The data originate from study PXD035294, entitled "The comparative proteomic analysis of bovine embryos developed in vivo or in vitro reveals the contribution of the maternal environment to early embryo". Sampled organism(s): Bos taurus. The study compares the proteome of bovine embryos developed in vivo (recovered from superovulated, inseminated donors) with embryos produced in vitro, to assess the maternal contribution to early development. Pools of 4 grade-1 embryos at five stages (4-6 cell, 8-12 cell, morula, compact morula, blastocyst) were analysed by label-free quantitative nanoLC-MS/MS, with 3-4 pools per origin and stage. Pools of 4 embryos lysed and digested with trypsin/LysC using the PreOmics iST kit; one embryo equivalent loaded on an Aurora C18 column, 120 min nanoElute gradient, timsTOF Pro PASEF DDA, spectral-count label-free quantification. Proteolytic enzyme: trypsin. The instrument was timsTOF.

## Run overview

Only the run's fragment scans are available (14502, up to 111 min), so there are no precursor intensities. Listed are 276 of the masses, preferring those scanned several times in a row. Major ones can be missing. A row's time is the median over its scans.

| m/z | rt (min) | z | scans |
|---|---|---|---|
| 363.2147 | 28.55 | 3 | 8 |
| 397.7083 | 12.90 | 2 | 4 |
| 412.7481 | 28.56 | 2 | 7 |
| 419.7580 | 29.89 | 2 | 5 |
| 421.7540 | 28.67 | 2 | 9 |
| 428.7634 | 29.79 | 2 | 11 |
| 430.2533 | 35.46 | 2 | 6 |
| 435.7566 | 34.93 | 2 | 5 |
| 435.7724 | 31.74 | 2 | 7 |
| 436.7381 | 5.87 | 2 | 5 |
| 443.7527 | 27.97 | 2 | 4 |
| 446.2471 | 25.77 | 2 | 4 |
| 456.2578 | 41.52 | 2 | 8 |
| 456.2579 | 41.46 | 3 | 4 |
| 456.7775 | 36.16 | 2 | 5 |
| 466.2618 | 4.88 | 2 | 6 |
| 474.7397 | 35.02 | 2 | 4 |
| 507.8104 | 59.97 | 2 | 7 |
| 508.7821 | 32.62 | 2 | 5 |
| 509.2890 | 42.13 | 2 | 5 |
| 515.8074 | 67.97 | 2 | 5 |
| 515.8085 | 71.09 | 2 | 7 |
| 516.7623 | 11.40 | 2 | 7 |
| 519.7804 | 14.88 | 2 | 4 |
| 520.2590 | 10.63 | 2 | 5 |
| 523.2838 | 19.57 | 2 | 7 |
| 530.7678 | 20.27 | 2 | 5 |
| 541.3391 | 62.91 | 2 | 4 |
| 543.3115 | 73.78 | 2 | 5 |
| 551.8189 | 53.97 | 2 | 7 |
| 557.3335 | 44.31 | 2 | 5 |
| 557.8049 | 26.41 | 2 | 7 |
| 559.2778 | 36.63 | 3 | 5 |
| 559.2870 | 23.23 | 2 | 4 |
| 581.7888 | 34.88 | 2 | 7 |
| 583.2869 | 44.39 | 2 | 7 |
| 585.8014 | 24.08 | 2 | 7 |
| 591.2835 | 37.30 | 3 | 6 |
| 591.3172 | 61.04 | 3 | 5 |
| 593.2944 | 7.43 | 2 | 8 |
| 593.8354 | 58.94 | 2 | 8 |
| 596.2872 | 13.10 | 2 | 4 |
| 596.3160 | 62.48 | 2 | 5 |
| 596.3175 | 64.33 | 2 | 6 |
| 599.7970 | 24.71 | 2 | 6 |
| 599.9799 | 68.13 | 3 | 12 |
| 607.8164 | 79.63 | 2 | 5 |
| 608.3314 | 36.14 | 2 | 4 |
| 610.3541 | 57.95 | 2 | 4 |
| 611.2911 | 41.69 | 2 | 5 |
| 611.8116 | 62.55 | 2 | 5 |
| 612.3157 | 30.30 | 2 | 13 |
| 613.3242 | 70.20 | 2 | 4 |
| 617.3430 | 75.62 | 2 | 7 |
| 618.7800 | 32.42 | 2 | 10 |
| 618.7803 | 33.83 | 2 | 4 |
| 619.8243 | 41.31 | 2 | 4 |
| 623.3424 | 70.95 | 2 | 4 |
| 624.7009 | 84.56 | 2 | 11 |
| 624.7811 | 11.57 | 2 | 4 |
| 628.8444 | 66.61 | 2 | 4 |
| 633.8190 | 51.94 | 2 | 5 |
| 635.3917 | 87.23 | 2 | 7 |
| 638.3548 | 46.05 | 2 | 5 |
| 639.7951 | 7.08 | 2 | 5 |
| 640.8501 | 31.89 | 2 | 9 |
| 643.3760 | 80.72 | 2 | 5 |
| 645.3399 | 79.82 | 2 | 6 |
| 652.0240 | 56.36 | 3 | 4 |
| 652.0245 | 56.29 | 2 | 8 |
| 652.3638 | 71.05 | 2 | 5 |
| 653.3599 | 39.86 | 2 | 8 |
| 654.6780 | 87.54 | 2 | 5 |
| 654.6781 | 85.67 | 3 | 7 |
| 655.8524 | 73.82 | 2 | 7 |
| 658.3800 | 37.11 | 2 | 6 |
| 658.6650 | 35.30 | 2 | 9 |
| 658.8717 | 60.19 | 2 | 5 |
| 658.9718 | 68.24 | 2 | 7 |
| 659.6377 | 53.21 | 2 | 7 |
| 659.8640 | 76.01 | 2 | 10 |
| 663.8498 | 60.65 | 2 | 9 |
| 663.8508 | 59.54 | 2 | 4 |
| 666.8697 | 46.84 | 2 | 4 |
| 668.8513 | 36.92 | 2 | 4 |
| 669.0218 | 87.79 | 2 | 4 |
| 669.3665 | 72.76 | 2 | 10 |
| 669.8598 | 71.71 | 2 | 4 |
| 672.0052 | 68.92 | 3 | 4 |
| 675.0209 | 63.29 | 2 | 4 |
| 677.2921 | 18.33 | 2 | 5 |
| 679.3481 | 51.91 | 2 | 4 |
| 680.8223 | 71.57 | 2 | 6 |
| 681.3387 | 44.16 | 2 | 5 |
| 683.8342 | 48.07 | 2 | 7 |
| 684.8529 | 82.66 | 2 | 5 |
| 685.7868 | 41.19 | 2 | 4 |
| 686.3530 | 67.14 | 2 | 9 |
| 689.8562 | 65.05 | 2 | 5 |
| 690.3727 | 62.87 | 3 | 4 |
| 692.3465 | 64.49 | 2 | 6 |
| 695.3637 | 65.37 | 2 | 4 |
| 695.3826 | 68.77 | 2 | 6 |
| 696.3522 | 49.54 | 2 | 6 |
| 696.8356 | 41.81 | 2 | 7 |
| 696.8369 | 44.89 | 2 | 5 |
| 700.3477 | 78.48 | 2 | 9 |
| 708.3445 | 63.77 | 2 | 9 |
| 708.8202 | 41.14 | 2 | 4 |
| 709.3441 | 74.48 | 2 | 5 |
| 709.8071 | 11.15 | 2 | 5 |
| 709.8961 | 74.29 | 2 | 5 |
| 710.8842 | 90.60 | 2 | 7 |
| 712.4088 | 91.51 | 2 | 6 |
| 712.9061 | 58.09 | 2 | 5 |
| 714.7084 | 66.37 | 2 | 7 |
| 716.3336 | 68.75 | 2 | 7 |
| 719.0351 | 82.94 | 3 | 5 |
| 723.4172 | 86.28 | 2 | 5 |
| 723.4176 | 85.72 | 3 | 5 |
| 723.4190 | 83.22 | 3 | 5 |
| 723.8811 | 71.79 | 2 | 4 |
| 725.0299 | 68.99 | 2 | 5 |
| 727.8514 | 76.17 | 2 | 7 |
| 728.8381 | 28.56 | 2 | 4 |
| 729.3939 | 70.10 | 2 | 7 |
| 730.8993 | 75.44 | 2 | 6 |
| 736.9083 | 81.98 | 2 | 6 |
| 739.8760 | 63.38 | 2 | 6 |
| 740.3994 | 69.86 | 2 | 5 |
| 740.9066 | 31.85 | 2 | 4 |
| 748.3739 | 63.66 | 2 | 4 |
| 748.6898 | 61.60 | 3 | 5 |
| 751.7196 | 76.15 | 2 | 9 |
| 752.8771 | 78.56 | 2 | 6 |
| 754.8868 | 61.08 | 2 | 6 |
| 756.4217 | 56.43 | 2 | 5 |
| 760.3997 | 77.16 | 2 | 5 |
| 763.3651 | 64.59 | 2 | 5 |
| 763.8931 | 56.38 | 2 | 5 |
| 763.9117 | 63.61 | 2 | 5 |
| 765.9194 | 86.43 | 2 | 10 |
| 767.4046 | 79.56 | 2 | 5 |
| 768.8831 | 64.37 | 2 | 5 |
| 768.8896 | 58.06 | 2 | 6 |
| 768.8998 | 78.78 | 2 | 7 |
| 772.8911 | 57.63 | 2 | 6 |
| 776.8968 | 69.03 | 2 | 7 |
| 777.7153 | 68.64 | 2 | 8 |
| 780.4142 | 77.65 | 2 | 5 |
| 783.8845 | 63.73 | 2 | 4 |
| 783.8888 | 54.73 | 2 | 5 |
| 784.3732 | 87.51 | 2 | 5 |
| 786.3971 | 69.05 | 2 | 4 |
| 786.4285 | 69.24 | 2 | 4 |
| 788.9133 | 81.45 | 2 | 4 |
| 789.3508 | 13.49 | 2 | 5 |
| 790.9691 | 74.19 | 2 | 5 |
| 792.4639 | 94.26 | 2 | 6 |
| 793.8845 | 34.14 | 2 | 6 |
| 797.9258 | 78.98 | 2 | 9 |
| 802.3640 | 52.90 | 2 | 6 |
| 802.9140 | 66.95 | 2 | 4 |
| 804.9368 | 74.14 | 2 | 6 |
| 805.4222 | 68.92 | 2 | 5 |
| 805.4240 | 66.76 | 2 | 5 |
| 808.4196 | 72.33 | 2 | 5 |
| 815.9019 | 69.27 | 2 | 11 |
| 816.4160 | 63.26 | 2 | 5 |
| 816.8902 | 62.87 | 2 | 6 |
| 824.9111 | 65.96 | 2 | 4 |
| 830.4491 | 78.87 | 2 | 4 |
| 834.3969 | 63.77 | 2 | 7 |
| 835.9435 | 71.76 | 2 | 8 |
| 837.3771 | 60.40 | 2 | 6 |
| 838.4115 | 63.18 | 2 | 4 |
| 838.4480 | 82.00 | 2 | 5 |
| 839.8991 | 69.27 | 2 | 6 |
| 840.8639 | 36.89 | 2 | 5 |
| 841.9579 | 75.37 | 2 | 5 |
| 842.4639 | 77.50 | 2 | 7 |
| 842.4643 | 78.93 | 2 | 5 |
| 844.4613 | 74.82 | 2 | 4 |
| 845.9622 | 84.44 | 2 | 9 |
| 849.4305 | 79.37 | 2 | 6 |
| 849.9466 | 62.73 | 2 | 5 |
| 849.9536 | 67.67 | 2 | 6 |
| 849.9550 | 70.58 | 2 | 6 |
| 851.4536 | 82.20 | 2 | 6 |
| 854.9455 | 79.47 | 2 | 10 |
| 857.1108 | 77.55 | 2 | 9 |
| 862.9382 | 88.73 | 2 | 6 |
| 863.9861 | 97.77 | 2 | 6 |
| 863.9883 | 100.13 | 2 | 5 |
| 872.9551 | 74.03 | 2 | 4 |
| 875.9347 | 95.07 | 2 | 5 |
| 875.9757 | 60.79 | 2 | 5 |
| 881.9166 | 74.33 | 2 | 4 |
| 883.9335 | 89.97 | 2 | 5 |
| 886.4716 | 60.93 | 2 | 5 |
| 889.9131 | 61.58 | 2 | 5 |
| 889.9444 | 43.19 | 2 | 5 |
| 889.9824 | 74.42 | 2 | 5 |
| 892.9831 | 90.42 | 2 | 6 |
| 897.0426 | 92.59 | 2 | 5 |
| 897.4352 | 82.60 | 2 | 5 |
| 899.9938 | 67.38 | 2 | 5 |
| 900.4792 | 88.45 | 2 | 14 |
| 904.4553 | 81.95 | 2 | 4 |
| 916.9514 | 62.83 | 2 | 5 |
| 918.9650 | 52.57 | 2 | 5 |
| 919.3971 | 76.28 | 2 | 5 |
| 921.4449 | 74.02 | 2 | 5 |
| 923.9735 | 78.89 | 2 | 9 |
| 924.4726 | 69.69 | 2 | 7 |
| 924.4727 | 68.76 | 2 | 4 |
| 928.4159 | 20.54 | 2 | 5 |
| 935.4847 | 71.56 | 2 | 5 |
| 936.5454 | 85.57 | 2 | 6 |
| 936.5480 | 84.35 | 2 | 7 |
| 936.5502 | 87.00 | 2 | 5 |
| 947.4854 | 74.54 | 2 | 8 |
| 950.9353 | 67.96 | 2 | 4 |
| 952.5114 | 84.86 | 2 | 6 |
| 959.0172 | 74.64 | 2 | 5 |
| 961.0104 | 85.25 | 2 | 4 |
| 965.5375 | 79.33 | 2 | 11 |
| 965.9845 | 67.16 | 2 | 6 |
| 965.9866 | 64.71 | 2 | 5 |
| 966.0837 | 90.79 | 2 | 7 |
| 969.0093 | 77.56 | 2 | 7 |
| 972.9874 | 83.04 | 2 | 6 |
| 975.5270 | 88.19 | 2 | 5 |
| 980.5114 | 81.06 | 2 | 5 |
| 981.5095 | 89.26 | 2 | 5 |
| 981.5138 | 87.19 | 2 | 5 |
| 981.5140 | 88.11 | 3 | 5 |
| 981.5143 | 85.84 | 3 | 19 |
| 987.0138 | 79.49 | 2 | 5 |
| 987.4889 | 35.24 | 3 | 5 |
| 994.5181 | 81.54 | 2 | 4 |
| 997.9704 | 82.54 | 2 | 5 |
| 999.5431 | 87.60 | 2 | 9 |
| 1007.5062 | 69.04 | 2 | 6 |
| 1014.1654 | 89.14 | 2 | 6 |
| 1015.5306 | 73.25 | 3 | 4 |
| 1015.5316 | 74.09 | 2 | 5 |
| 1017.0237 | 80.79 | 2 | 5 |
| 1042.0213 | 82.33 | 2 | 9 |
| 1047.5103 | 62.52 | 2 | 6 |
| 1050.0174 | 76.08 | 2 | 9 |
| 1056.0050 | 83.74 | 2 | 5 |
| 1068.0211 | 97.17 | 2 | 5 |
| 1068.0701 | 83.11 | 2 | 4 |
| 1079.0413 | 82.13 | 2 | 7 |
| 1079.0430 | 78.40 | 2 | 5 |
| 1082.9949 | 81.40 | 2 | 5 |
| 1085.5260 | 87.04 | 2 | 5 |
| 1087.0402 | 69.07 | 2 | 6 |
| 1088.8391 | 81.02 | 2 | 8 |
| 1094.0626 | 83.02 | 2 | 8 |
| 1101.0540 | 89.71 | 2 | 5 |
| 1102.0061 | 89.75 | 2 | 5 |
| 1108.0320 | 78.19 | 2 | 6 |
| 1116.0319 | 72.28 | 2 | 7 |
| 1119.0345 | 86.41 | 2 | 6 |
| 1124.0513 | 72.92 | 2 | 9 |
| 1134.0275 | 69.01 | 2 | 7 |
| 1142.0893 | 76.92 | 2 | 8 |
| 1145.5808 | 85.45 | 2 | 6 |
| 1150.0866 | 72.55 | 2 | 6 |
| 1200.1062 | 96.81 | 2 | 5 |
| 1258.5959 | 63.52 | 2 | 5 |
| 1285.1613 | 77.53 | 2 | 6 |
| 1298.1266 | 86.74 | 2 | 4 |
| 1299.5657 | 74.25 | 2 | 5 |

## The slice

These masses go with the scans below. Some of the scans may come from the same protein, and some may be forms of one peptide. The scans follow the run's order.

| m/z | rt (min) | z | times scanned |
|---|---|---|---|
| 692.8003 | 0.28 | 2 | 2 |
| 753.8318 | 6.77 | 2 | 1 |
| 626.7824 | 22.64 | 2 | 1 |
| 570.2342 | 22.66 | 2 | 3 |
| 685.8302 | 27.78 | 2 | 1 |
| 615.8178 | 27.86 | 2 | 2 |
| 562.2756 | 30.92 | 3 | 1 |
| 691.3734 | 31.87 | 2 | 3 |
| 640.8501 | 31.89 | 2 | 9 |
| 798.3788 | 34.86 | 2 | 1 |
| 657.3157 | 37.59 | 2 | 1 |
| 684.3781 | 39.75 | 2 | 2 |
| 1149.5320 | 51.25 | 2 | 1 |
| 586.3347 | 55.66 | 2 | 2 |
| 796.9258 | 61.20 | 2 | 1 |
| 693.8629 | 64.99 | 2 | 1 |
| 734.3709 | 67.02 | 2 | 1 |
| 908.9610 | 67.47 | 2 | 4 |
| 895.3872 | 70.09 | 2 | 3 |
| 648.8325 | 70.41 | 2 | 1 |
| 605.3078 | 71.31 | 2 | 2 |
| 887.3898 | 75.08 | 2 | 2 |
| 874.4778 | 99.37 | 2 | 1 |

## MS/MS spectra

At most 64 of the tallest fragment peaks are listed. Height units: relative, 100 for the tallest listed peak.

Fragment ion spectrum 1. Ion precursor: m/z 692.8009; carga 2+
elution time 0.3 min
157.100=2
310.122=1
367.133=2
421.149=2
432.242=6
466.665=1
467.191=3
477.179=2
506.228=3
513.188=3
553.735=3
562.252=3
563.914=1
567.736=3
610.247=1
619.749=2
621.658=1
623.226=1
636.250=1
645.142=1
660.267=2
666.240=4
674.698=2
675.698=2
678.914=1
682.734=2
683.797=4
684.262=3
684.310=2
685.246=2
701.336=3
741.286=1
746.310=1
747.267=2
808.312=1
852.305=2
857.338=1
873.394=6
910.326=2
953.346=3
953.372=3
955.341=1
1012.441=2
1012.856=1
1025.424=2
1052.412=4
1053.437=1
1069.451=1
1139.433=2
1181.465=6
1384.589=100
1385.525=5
Peak labels: 367.133 int. HGDG; 432.242 y_4; 477.179 b_10^2; 619.749 b_13^2; 666.240 b_7-18; 683.797 parent-18^2; 684.262 b_7; 684.310 y_7-17; 701.336 y_7; 741.286 b_8; 873.394 y_9; 953.372 b_10; 1052.412 b_11; 1181.465 b_12; 1384.589 parent
Call: TGSEHGDGPDVEGK
Confidence: almost certain, 99%
Not ruled out: nothing close
Protein: GAGE domain-containing protein (LOC100848555, A0A3Q1MN52)

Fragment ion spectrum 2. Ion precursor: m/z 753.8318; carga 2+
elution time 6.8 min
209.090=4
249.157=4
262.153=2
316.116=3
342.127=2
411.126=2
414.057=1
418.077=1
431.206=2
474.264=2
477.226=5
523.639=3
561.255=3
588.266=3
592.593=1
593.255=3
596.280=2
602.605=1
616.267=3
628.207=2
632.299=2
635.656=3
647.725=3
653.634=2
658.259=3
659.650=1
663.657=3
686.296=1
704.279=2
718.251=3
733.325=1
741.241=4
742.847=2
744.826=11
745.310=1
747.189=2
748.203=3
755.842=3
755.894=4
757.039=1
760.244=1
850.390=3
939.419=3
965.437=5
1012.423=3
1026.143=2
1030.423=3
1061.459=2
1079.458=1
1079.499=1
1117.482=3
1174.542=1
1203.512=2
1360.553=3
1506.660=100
Peak labels: 316.116 b_3; 477.226 y_4; 596.280 y_10^2; 658.259 b_6; 744.826 parent-18^2; 745.310 parent-17^2; 1012.423 b_9-18; 1030.423 b_9; 1061.459 y_9-17; 1117.482 b_10; 1174.542 y_10-17; 1360.553 b_12; 1506.660 parent
Call: EDALNDTRDSENK
Confidence: highly likely, 90%
Not ruled out: nothing close
Protein: Clusterin (CLU, P17697)

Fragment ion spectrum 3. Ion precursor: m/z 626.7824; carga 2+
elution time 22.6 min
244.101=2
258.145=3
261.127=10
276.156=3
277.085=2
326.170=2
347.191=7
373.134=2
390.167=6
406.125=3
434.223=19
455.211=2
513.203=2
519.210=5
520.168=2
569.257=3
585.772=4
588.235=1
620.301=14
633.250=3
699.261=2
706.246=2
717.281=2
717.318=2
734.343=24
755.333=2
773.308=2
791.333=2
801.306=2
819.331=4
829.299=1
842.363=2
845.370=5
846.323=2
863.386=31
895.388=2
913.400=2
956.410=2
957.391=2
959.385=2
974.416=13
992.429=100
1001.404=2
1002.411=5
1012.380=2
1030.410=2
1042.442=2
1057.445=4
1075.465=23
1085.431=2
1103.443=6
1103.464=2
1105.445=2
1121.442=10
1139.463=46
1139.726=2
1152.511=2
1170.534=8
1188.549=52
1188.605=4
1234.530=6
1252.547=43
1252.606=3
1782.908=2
Peak labels: 258.145 y_2-18; 261.127 b_2; 276.156 y_2; 277.085 int. M[Oxidation]E; 326.170 b_3-64; 347.191 y_3; 373.134 int. EEN; 390.167 b_3; 406.125 int. M[Oxidation]EE; 434.223 y_4; 455.211 b_4-64; 519.210 b_4; 520.168 int. M[Oxidation]EEN; 569.257 b_5-64; 620.301 y_5; 633.250 b_5; 717.318 y_6-17; 734.343 y_6; 755.333 b_6-64; 791.333 a_6; 819.331 b_6; 842.363 b_7-64; 845.370 y_7-18; 863.386 y_7; 913.400 b_8-64; 959.385 b_8-18; 974.416 y_8-18; 992.429 y_8; 1042.442 b_9-64; 1075.465 y_9-64; 1121.442 y_9-18; 1139.463 y_9; 1252.547 parent
Call: LM[Oxidation]EENWSAEK
Confidence: highly likely, 90%
Not ruled out: nothing close
Protein: Zona pellucida sperm-binding protein 3 (ZP3, P48830)

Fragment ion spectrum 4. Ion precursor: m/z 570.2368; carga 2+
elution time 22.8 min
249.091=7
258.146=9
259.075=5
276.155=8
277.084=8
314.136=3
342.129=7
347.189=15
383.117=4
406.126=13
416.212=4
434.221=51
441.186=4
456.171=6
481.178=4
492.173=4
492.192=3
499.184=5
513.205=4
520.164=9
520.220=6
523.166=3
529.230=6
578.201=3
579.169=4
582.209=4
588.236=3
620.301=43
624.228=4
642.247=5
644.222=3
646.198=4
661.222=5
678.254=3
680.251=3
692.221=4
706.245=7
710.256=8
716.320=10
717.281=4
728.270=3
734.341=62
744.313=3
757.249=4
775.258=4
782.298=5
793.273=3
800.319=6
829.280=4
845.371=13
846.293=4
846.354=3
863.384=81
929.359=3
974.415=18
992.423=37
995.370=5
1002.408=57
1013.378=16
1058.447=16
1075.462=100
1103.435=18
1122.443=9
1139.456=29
Compared with scan 3, the neutral mass is about 113.09 Da lighter. Recurring here: that scan's y_2, y_3, y_4, y_5, y_6, y_7 and y_8. Shifted by that mass: scan 3's b_3 to 277.084 (b_2 here), b_4 to 406.126 (b_3 here), b_5 to 520.164 (b_4 here), b_6 to 706.245 (b_5 here).
Peak labels: 249.091 a_2; 258.146 y_2-18; 259.075 b_2-18; 276.155 y_2; 277.084 b_2; 342.129 b_3-64; 347.189 y_3; 406.126 b_3; 416.212 y_4-18; 434.221 y_4; 456.171 b_4-64; 492.173 a_4; 520.164 b_4; 620.301 y_5; 642.247 b_5-64; 678.254 a_5; 706.245 b_5; 734.341 y_6; 775.258 b_6-18; 793.273 b_6; 800.319 b_7-64; 845.371 y_7-18; 846.293 b_7-18; 846.354 y_7-17; 863.384 y_7; 929.359 b_8-64; 974.415 y_8-18; 992.423 y_8; 1139.456 parent
Call: M[Oxidation]EENWSAEK
Confidence: almost certain, 99%
Not ruled out: nothing close
Protein: Zona pellucida sperm-binding protein 3 (ZP3, P48830)

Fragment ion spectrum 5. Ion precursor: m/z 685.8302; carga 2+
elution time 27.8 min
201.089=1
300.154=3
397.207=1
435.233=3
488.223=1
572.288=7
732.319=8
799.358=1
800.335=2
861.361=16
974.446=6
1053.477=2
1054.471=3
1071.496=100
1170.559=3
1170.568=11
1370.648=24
Peak labels: 201.089 b_2; 300.154 b_3; 397.207 b_4; 435.233 y_3; 572.288 y_4; 732.319 y_5; 799.358 b_7; 800.335 int. PIEC[Carbamidomethyl]HY; 861.361 y_6; 974.446 y_7; 1053.477 y_8-18; 1054.471 y_8-17; 1071.496 y_8; 1170.568 y_9; 1370.648 parent
Call: AEVPIEC[Carbamidomethyl]HYPR
Confidence: almost certain, 99%
Not ruled out: nothing close
Protein: Zona pellucida sperm-binding protein 3 (ZP3, P48830)

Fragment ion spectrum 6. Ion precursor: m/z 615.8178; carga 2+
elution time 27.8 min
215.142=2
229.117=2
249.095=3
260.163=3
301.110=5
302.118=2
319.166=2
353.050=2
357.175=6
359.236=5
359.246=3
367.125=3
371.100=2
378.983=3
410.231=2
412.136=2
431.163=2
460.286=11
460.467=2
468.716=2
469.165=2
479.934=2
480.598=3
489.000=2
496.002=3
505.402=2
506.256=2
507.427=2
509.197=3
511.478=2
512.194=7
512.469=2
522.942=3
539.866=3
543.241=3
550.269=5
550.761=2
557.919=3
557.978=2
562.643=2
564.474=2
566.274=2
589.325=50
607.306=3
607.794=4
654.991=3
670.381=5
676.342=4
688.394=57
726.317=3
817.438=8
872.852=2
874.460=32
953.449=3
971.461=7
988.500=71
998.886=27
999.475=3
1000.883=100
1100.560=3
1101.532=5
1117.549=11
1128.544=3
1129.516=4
Peak labels: 229.117 int. EV; 357.175 b_3; 359.236 y_3; 460.286 y_4; 543.241 b_5; 550.269 y_10-18^2; 550.761 y_10-17^2; 589.325 y_5; 607.306 parent-17^2; 670.381 y_6-18; 688.394 y_6; 817.438 y_7; 874.460 y_8; 988.500 y_9; 1117.549 y_10
Call: LENGEVETIAR
Confidence: almost certain, 99%
Not ruled out: nothing close
Protein: Adipocyte plasma membrane-associated protein (APMAP, Q3T0E5)

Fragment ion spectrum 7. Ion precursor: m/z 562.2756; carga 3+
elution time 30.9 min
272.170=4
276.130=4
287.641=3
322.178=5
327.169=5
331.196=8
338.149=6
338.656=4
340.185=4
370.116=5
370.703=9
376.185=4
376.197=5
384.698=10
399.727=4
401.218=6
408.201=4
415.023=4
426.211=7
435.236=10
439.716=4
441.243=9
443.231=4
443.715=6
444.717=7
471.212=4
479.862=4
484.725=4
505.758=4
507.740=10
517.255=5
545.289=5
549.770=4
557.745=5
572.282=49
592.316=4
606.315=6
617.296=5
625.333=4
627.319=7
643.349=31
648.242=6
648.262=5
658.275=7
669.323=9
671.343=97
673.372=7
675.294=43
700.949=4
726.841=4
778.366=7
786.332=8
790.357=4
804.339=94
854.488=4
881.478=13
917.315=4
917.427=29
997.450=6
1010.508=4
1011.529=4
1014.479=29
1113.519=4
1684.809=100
Peak labels: 272.170 y_2; 327.169 b_6-18^2; 338.149 y_5^2; 340.185 int. PIE; 370.116 int. ECH; 376.185 b_7-17^2; 384.698 b_7^2; 426.211 b_4-17; 435.236 y_3; 441.243 b_8^2; 443.231 b_4; 505.758 b_9^2; 507.740 y_8^2; 572.282 b_5; 617.296 b_11-17^2; 643.349 a_6; 658.275 y_5-17; 671.343 b_6; 675.294 y_5; 726.841 y_12-17^2; 786.332 y_6-18; 804.339 y_6; 881.478 b_8; 917.427 y_7; 997.450 y_8-17; 1010.508 b_9; 1014.479 y_8; 1113.519 b_10; 1684.809 parent
Call: TNRAEVPIECHYPR
Confidence: almost certain, 99%
Not ruled out: nothing close
Protein: Zona pellucida sperm-binding protein 3 (ZP3, P48830)

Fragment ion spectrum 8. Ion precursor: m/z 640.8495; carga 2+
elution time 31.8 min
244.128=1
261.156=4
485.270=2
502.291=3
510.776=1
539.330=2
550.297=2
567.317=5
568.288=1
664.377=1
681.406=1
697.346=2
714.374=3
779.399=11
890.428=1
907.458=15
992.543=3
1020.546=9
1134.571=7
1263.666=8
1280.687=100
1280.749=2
Peak labels: 244.128 y_2-17; 261.156 y_2; 485.270 y_8^2; 502.291 y_4; 510.776 b_9^2; 539.330 a_5; 550.297 b_5-17; 567.317 b_5; 664.377 b_6; 697.346 y_6-17; 714.374 y_6; 779.399 b_7; 890.428 b_8-17; 907.458 b_8; 992.543 a_9; 1020.546 b_9; 1134.571 b_10; 1280.687 parent
Call: PVDRVPDQLNK
Confidence: almost certain, 99%
Not ruled out: nothing close
Protein: Zona pellucida sperm-binding protein 3 (ZP3, P48830)

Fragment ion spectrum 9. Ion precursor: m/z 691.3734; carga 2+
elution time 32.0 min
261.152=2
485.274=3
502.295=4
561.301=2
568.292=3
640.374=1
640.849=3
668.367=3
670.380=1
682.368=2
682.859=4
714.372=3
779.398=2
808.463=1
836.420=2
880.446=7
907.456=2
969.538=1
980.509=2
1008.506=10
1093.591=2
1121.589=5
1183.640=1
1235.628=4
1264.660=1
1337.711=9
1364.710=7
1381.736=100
Relative to scan 8, the neutral mass is about 101.05 Da heavier. The peaks in common include scan 8's y_2, y_4, y_6 and y_8^2. Moved by the same mass, divided by the ion's charge: that scan's b_5 to 668.367 (b_6 here), b_7 to 880.446 (b_8 here), b_8 to 1008.506 (b_9 here), b_9 to 1121.589 (b_10 here), b_9^2 to 561.301 (b_10^2 here).
Peak labels: 261.152 y_2; 485.274 y_8^2; 502.295 y_4; 561.301 b_10^2; 640.374 a_6; 640.849 y_11^2; 668.367 b_6; 682.368 parent-18^2; 682.859 parent-17^2; 714.372 y_6; 880.446 b_8; 969.538 y_8; 980.509 a_9; 1008.506 b_9; 1093.591 a_10; 1121.589 b_10; 1183.640 y_10; 1235.628 b_11; 1381.736 parent
Call: TPVDRVPDQLNK
Confidence: almost certain, 99%
Not ruled out: nothing close
Protein: Zona pellucida sperm-binding protein 3 (ZP3, P48830)

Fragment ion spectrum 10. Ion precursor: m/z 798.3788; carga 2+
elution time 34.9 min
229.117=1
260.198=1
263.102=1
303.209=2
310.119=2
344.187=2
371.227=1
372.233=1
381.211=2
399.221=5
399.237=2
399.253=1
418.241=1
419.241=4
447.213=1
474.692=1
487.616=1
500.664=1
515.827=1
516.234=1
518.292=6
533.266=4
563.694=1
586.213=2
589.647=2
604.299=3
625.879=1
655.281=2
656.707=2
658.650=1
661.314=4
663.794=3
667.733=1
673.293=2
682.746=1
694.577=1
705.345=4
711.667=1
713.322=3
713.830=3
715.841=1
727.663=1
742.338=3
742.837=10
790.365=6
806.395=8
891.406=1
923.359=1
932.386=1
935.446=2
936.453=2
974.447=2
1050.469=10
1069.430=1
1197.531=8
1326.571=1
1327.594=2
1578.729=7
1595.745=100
Peak labels: 303.209 y_2; 371.227 a_4; 381.211 b_4-18; 399.221 b_4; 418.241 y_3; 516.234 y_4-17; 533.266 y_4; 604.299 y_5; 655.281 y_11-17^2; 661.314 b_6; 663.794 y_11^2; 705.345 y_6; 713.322 y_12^2; 713.830 y_12^2 M+1; 790.365 b_7; 806.395 y_7; 891.406 b_8; 935.446 y_8; 936.453 y_8 M+1; 974.447 b_9-18; 1050.469 y_9; 1197.531 y_10; 1326.571 y_11; 1595.745 parent
Call: LGVEFDETTADDRK
Confidence: almost certain, 99%
Not ruled out: nothing close
Protein: Fatty acid-binding protein, heart (FABP3, P10790)

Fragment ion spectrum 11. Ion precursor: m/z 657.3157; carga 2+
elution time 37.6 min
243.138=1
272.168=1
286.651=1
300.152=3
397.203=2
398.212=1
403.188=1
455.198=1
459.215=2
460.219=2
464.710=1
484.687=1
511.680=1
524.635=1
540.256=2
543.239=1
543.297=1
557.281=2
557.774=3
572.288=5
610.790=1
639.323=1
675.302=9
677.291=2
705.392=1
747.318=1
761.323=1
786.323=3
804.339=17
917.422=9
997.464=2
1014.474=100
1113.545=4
Compared with scan 5, the neutral mass is about 57.03 Da lighter. Recurring here: that scan's b_3, b_4 and y_4. Moved by the same mass: scan 5's y_5 to 675.302, y_6 to 804.339, y_7 to 917.422, y_8 to 1014.474, y_9 to 1113.545.
Peak labels: 272.168 y_2; 300.152 b_3; 397.203 b_4; 459.215 y_7^2; 557.281 y_9^2; 572.288 y_4; 639.323 b_6; 675.302 y_5; 786.323 y_6-18; 804.339 y_6; 917.422 y_7; 997.464 y_8-17; 1014.474 y_8; 1113.545 y_9
Call: AEVPIECHYPR
Confidence: almost certain, 99%
Not ruled out: nothing close
Protein: Zona pellucida sperm-binding protein 3 (ZP3, P48830)

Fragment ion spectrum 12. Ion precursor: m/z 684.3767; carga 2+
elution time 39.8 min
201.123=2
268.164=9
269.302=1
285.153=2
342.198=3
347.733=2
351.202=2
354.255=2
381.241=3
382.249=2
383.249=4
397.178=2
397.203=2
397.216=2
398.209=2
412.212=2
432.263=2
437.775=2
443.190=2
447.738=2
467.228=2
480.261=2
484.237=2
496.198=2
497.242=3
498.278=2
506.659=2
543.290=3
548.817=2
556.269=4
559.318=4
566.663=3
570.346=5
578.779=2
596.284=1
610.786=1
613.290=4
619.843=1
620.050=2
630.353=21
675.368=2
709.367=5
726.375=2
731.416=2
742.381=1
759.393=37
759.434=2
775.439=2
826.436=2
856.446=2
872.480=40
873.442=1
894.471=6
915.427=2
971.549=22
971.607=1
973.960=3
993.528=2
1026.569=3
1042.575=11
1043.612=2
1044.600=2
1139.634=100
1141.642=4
Peak labels: 201.123 a_2; 268.164 int. PAV; 285.153 int. NAV; 342.198 int. VIE; 397.203 b_4; 559.318 y_5; 630.353 y_6; 675.368 parent-18^2; 759.393 y_7; 872.480 y_8; 971.549 y_9; 1042.575 y_10; 1139.634 y_11
Call: VEPAVIEAQNAVK
Confidence: almost certain, 99%
Not ruled out: nothing close
Protein: Cytoplasmic dynein 1 heavy chain 1 (DYNC1H1, E1BDX8)

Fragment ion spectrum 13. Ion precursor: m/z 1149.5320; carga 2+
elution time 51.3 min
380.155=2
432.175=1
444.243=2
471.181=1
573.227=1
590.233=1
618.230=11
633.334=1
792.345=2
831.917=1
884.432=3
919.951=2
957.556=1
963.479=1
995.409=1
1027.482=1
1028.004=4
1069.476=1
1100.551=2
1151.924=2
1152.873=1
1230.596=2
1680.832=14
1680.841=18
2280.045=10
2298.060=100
Peak labels: 444.243 y_4; 618.230 b_7; 831.917 y_16-18^2; 884.432 y_17^2; 919.951 y_18^2; 963.479 y_19^2; 1027.482 y_21^2; 1069.476 b_12; 1100.551 y_10; 1680.841 y_16; 2298.060 parent
Call: DEGASASPGPSLEASQQELAEPK
Confidence: highly likely, 90%
Not ruled out: nothing close
Protein: GAGE domain-containing protein (LOC100848555, A0A3Q1MN52)

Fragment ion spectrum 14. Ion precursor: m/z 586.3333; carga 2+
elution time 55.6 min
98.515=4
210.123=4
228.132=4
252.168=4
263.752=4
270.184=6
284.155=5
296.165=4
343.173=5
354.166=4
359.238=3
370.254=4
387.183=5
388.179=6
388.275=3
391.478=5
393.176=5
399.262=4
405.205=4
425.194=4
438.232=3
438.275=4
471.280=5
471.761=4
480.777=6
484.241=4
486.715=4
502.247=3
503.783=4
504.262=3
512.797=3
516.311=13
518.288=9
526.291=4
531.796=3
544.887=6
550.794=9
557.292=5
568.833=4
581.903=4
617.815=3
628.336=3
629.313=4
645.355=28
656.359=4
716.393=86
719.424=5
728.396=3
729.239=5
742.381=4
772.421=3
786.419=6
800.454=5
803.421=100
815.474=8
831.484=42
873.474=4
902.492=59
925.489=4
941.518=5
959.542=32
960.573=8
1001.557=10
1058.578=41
Peak labels: 252.168 b_3-18; 270.184 b_3; 387.183 int. VSAE; 438.275 b_5-18; 516.311 y_4; 645.355 y_5; 656.359 b_7; 716.393 y_6; 803.421 y_7; 902.492 y_8; 1001.557 y_9; 1058.578 y_10
Call: IGVVSAEELVR
Confidence: almost certain, 99%
Not ruled out: nothing close
Protein: Synaptosomal-associated protein 29 (SNAP29, Q0II86)

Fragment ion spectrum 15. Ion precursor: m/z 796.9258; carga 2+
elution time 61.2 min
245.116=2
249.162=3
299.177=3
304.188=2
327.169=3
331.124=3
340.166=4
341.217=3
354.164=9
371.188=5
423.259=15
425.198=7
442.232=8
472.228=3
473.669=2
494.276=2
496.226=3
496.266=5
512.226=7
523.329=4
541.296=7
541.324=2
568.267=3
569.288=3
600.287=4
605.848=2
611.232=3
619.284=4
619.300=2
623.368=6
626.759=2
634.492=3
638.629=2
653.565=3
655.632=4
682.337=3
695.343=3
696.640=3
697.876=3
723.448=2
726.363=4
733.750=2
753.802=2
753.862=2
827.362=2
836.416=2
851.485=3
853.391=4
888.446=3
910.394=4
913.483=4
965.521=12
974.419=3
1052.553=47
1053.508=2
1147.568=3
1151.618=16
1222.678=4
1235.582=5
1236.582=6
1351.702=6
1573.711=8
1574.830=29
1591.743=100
Peak labels: 331.124 int. SDQ; 354.164 b_3-17; 371.188 b_3; 423.259 y_3; 425.198 b_4-17; 442.232 b_4; 541.296 b_5; 623.368 y_5; 853.391 b_8-18; 965.521 y_8; 1052.553 y_9; 1053.508 b_10-18; 1151.618 y_10; 1222.678 y_11; 1351.702 y_12
Call: QLEAVSDQVTVLYK
Confidence: almost certain, 99%
Not ruled out: nothing close
Protein: Ubiquinone biosynthesis monooxygenase COQ6, mitochondrial (COQ6, Q2KIL4)

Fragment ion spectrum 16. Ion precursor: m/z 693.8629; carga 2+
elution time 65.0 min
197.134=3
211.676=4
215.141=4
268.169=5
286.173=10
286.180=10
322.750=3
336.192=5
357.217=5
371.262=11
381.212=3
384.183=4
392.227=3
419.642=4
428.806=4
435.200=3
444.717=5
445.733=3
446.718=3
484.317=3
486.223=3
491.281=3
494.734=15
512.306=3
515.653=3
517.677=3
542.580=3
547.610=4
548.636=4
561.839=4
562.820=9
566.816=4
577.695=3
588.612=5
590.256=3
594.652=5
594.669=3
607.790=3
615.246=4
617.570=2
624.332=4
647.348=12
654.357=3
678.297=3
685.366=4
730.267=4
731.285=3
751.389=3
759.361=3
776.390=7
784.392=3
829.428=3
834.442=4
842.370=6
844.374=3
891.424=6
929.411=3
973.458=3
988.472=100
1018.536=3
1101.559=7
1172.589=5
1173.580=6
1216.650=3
Peak labels: 215.141 b_2; 268.169 b_3-18; 286.173 b_3; 357.217 y_3-17; 486.223 y_8-17^2; 494.734 y_8^2; 647.348 y_5; 685.366 parent-17^2; 759.361 y_6-17; 776.390 y_6; 891.424 y_7; 988.472 y_8; 1101.559 y_9; 1172.589 y_10
Call: LTALPDELC[Carbamidomethyl]NLK
Confidence: almost certain, 99%
Not ruled out: nothing close
Protein: Leucine-rich repeat-containing protein 57 (LRRC57, A0AAF6DM03)

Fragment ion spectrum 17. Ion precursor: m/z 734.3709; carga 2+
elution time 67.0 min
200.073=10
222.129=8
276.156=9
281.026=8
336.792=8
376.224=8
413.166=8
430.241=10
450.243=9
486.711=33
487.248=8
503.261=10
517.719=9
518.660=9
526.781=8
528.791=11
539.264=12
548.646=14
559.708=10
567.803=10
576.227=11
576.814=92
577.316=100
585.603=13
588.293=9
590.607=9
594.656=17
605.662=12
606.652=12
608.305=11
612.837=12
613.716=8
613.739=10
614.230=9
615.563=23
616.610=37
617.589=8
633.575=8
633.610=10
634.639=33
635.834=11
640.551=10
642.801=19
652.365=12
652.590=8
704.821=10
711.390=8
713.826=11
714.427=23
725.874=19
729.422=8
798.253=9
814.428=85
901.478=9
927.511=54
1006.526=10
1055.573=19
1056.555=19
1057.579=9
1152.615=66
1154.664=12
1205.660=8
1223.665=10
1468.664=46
Peak labels: 276.156 y_2; 413.166 b_4; 567.803 y_9-18^2; 576.814 y_9^2; 577.316 y_9^2 M+1; 814.428 y_6; 927.511 y_7; 1055.573 y_8; 1152.615 y_9; 1205.660 y_10-18; 1223.665 y_10
Call: DEAPQLYVLYEK
Confidence: almost certain, 99%
Not ruled out: nothing close
Protein: Sialidase-1 (NEU1, A6BMK7)

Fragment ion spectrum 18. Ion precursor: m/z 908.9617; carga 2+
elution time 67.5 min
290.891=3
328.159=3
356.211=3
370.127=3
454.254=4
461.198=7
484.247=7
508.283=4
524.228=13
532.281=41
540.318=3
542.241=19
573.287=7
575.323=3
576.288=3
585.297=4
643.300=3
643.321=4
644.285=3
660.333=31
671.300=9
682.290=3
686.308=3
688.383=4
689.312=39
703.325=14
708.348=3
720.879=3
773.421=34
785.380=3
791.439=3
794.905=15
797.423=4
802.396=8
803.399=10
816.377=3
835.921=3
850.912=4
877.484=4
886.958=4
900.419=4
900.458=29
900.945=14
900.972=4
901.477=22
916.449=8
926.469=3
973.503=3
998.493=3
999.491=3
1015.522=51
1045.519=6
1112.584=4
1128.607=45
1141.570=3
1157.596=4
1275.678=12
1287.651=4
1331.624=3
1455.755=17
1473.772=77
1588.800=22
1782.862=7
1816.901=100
Peak labels: 461.198 int. DPTF; 484.247 int. NQLQ; 524.228 b_5-18; 532.281 y_5; 542.241 b_5; 643.321 y_6-17; 660.333 y_6; 671.300 b_6-18; 689.312 b_6; 773.421 y_7; 794.905 y_14^2; 802.396 b_7; 850.912 y_15-17^2; 900.458 parent-17^2; 901.477 y_8; 916.449 b_8; 998.493 y_9-17; 999.491 y_9-17 M+1; 1015.522 y_9; 1128.607 y_10; 1275.678 y_11; 1455.755 y_13-18; 1473.772 y_13; 1588.800 y_14; 1816.901 parent
Call: VEDPTFLNQLQSGVNR
Confidence: almost certain, 99%
Not ruled out: nothing close
Protein: Cytoplasmic dynein 1 heavy chain 1 (DYNC1H1, E1BDX8)

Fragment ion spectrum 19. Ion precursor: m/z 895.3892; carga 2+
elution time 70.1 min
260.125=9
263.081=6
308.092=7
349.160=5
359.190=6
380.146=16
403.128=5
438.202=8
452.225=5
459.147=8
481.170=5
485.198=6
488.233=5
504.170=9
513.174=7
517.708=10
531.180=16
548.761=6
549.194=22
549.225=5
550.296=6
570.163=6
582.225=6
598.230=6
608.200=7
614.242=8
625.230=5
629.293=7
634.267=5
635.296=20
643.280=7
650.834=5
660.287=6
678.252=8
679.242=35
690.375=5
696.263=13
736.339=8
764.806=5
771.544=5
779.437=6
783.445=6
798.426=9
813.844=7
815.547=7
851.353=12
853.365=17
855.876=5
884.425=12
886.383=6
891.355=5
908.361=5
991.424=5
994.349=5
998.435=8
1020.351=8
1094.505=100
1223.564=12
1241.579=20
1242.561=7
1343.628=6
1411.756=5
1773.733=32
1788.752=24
Peak labels: 359.190 y_3; 485.198 b_5-64; 488.233 y_4; 531.180 b_5-18; 549.194 b_5; 635.296 y_5; 678.252 b_6-18; 679.242 b_6-17; 696.263 b_6; 736.339 y_6; 851.353 y_14-17^2; 886.383 parent-18^2; 1094.505 y_9; 1223.564 y_10-18; 1241.579 y_10
Call: ADM[Oxidation]NTFPNFTFEDPK
Confidence: highly likely, 90%
Not ruled out: nothing close
Protein: ATP synthase peripheral stalk subunit F6, mitochondrial (ATP5PF, P02721)

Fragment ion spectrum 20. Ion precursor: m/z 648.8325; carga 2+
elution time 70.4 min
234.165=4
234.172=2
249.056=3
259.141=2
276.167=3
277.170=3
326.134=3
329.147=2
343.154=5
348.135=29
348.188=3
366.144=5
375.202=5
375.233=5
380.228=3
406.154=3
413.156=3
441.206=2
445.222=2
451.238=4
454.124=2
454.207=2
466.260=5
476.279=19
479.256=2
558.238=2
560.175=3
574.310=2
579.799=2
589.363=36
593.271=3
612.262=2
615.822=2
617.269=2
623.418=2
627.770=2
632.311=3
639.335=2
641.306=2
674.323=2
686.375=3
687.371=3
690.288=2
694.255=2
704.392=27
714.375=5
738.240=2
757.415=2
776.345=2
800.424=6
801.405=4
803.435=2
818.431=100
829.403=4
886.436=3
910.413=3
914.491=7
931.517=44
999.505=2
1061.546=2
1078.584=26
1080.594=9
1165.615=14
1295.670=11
Peak labels: 259.141 y_2-17; 276.167 y_2; 348.135 b_3-18; 348.188 int. SFL; 366.144 b_3; 375.202 int. FLN; 375.233 y_3; 466.260 y_8^2; 476.279 y_4; 574.310 y_10-18^2; 589.363 y_5; 593.271 b_5; 686.375 y_6-18; 687.371 y_6-17; 690.288 b_6-18; 704.392 y_6; 800.424 y_7-18; 801.405 y_7-17; 818.431 y_7; 914.491 y_8-17; 931.517 y_8; 1061.546 y_9-17; 1078.584 y_9; 1165.615 y_10
Call: MSFLNDLTVTR
Confidence: almost certain, 99%
Not ruled out: nothing close
Protein: Adipocyte plasma membrane-associated protein (APMAP, Q3T0E5)

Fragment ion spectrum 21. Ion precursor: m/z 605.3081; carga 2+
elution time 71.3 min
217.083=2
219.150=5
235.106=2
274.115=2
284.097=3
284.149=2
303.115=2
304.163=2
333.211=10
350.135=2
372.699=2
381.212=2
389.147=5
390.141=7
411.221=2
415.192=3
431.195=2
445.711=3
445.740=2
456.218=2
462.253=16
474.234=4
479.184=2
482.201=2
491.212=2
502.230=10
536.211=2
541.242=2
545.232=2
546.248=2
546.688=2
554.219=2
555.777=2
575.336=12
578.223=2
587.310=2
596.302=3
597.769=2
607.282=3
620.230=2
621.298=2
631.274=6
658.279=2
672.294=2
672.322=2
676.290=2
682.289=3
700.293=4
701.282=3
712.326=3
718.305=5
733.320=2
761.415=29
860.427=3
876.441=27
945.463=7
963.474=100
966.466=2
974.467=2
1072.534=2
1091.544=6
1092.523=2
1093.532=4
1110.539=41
Peak labels: 219.150 a_2; 235.106 int. FS; 333.211 y_3; 350.135 int. FSD; 372.699 y_6-17^2; 381.212 y_6^2; 415.192 int. DWL; 431.195 b_4-18; 462.253 y_4; 502.230 int. SDWL; 536.211 int. FSDW; 555.777 y_9^2; 575.336 y_5; 596.302 parent-18^2; 761.415 y_6; 876.441 y_7; 945.463 y_8-18; 963.474 y_8; 1092.523 y_9-18; 1110.539 y_9
Call: VFSDWLESVK
Confidence: almost certain, 99%
Not ruled out: nothing close
Protein: Complement component C6 (C6, Q29RU4)

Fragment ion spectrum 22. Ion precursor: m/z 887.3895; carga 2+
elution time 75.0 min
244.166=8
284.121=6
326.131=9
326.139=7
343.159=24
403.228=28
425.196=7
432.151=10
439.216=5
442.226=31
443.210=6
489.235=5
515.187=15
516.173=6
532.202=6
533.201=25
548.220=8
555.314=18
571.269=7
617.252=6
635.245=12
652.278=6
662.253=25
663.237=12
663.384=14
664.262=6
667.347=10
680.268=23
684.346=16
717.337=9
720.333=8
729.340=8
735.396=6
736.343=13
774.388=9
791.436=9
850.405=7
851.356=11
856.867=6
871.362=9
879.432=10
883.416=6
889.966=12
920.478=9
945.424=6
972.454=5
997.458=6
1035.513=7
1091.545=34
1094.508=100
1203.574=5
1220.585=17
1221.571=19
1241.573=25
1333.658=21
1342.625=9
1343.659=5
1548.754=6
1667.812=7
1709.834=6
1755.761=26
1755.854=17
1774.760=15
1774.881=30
Compared with scan 19, this peptide measures about 16.00 Da lighter. Recurring here: scan 19's y_6, y_9 and y_10. Moved by the same mass: that scan's b_5 to 533.201, b_6 to 680.268.
Peak labels: 244.166 y_2; 432.151 b_4; 515.187 b_5-18; 516.173 b_5-17; 533.201 b_5; 662.253 b_6-18; 663.237 b_6-17; 680.268 b_6; 720.333 y_12-17^2; 736.343 y_6; 883.416 y_7; 997.458 y_8; 1094.508 y_9; 1241.573 y_10; 1342.625 y_11
Call: ADMNTFPNFTFEDPK
Confidence: almost certain, 99%
Not ruled out: nothing close
Protein: ATP synthase peripheral stalk subunit F6, mitochondrial (ATP5PF, P02721)

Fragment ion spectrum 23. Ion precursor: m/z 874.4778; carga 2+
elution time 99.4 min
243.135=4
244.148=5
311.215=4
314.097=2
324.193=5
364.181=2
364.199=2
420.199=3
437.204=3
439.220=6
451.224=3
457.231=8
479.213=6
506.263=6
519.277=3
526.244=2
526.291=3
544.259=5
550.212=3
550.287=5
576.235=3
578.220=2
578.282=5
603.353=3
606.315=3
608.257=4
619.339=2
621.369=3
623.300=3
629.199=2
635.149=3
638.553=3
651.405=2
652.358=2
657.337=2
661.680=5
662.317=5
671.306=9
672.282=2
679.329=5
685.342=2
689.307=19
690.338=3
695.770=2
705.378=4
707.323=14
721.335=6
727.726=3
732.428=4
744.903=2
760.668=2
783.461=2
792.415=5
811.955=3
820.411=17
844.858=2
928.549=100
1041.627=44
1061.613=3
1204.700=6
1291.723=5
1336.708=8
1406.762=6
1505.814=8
Peak labels: 243.135 b_2; 324.193 b_3-18; 439.220 b_4-18; 457.231 b_4; 479.213 int. DSYL; 506.263 y_4; 526.244 b_5-18; 544.259 b_5; 619.339 y_5; 679.329 a_6; 689.307 b_6-18; 707.323 b_6; 732.428 y_6; 744.903 y_13-17^2; 792.415 a_7; 820.411 b_7; 928.549 y_8; 1041.627 y_9; 1204.700 y_10; 1291.723 y_11; 1406.762 y_12; 1505.814 y_13
Call: EIVDSYLPVILDMIK
Confidence: almost certain, 99%
Not ruled out: nothing close
Protein: Prosaposin (PSAP, P26779)

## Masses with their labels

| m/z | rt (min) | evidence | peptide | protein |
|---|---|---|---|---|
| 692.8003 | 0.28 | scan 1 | TGSEHGDGPDVEGK | GAGE domain-containing protein (A0A3Q1MN52) |
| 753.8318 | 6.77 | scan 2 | EDALNDTRDSENK | CLU |
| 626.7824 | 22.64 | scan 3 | LM[Oxidation]EENWSAEK | ZP3 |
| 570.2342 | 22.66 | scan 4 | M[Oxidation]EENWSAEK | ZP3 |
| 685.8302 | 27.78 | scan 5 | AEVPIEC[Carbamidomethyl]HYPR | ZP3 |
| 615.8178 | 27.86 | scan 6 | LENGEVETIAR | APMAP |
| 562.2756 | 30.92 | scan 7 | TNRAEVPIECHYPR | ZP3 |
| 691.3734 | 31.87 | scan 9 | TPVDRVPDQLNK | ZP3 |
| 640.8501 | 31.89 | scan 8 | PVDRVPDQLNK | ZP3 |
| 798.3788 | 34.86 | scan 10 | LGVEFDETTADDRK | FABP3 |
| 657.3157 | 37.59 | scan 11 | AEVPIECHYPR | ZP3 |
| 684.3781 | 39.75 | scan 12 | VEPAVIEAQNAVK | DYNC1H1 |
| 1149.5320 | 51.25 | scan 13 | DEGASASPGPSLEASQQELAEPK | GAGE domain-containing protein (A0A3Q1MN52) |
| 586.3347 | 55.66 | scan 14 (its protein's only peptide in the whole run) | IGVVSAEELVR | SNAP29 (rests on one peptide) |
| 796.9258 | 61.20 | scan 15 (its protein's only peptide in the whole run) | QLEAVSDQVTVLYK | COQ6 (rests on one peptide) |
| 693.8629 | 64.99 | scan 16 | LTALPDELC[Carbamidomethyl]NLK | LRRC57 |
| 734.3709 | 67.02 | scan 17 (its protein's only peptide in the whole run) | DEAPQLYVLYEK | NEU1 (rests on one peptide) |
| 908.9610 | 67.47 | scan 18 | VEDPTFLNQLQSGVNR | DYNC1H1 |
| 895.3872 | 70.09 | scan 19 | ADM[Oxidation]NTFPNFTFEDPK | ATP5PF |
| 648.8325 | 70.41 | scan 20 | MSFLNDLTVTR | APMAP |
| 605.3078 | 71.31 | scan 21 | VFSDWLESVK | C6 |
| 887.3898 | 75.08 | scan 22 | ADMNTFPNFTFEDPK | ATP5PF |
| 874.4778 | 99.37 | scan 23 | EIVDSYLPVILDMIK | PSAP |

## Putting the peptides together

- Scans 1 and 13: 2 peptides of GAGE domain-containing protein (LOC100848555, A0A3Q1MN52). These scans cover residues 54-90 of its 110 residues.
- Scans 3, 4, 5, 7, 8, 9 and 11: 6 peptides of Zona pellucida sperm-binding protein 3 (ZP3, P48830). These scans cover residues 130-143, 175-184 and 286-297 of its 421 residues.
- Scans 6 and 20: 2 peptides of Adipocyte plasma membrane-associated protein (APMAP, Q3T0E5). These scans cover residues 123-133 and 196-206 of its 412 residues.
- Scans 12 and 18: 2 peptides of Cytoplasmic dynein 1 heavy chain 1 (DYNC1H1, E1BDX8). These scans cover residues 235-250 and 3310-3322 of its 4671 residues.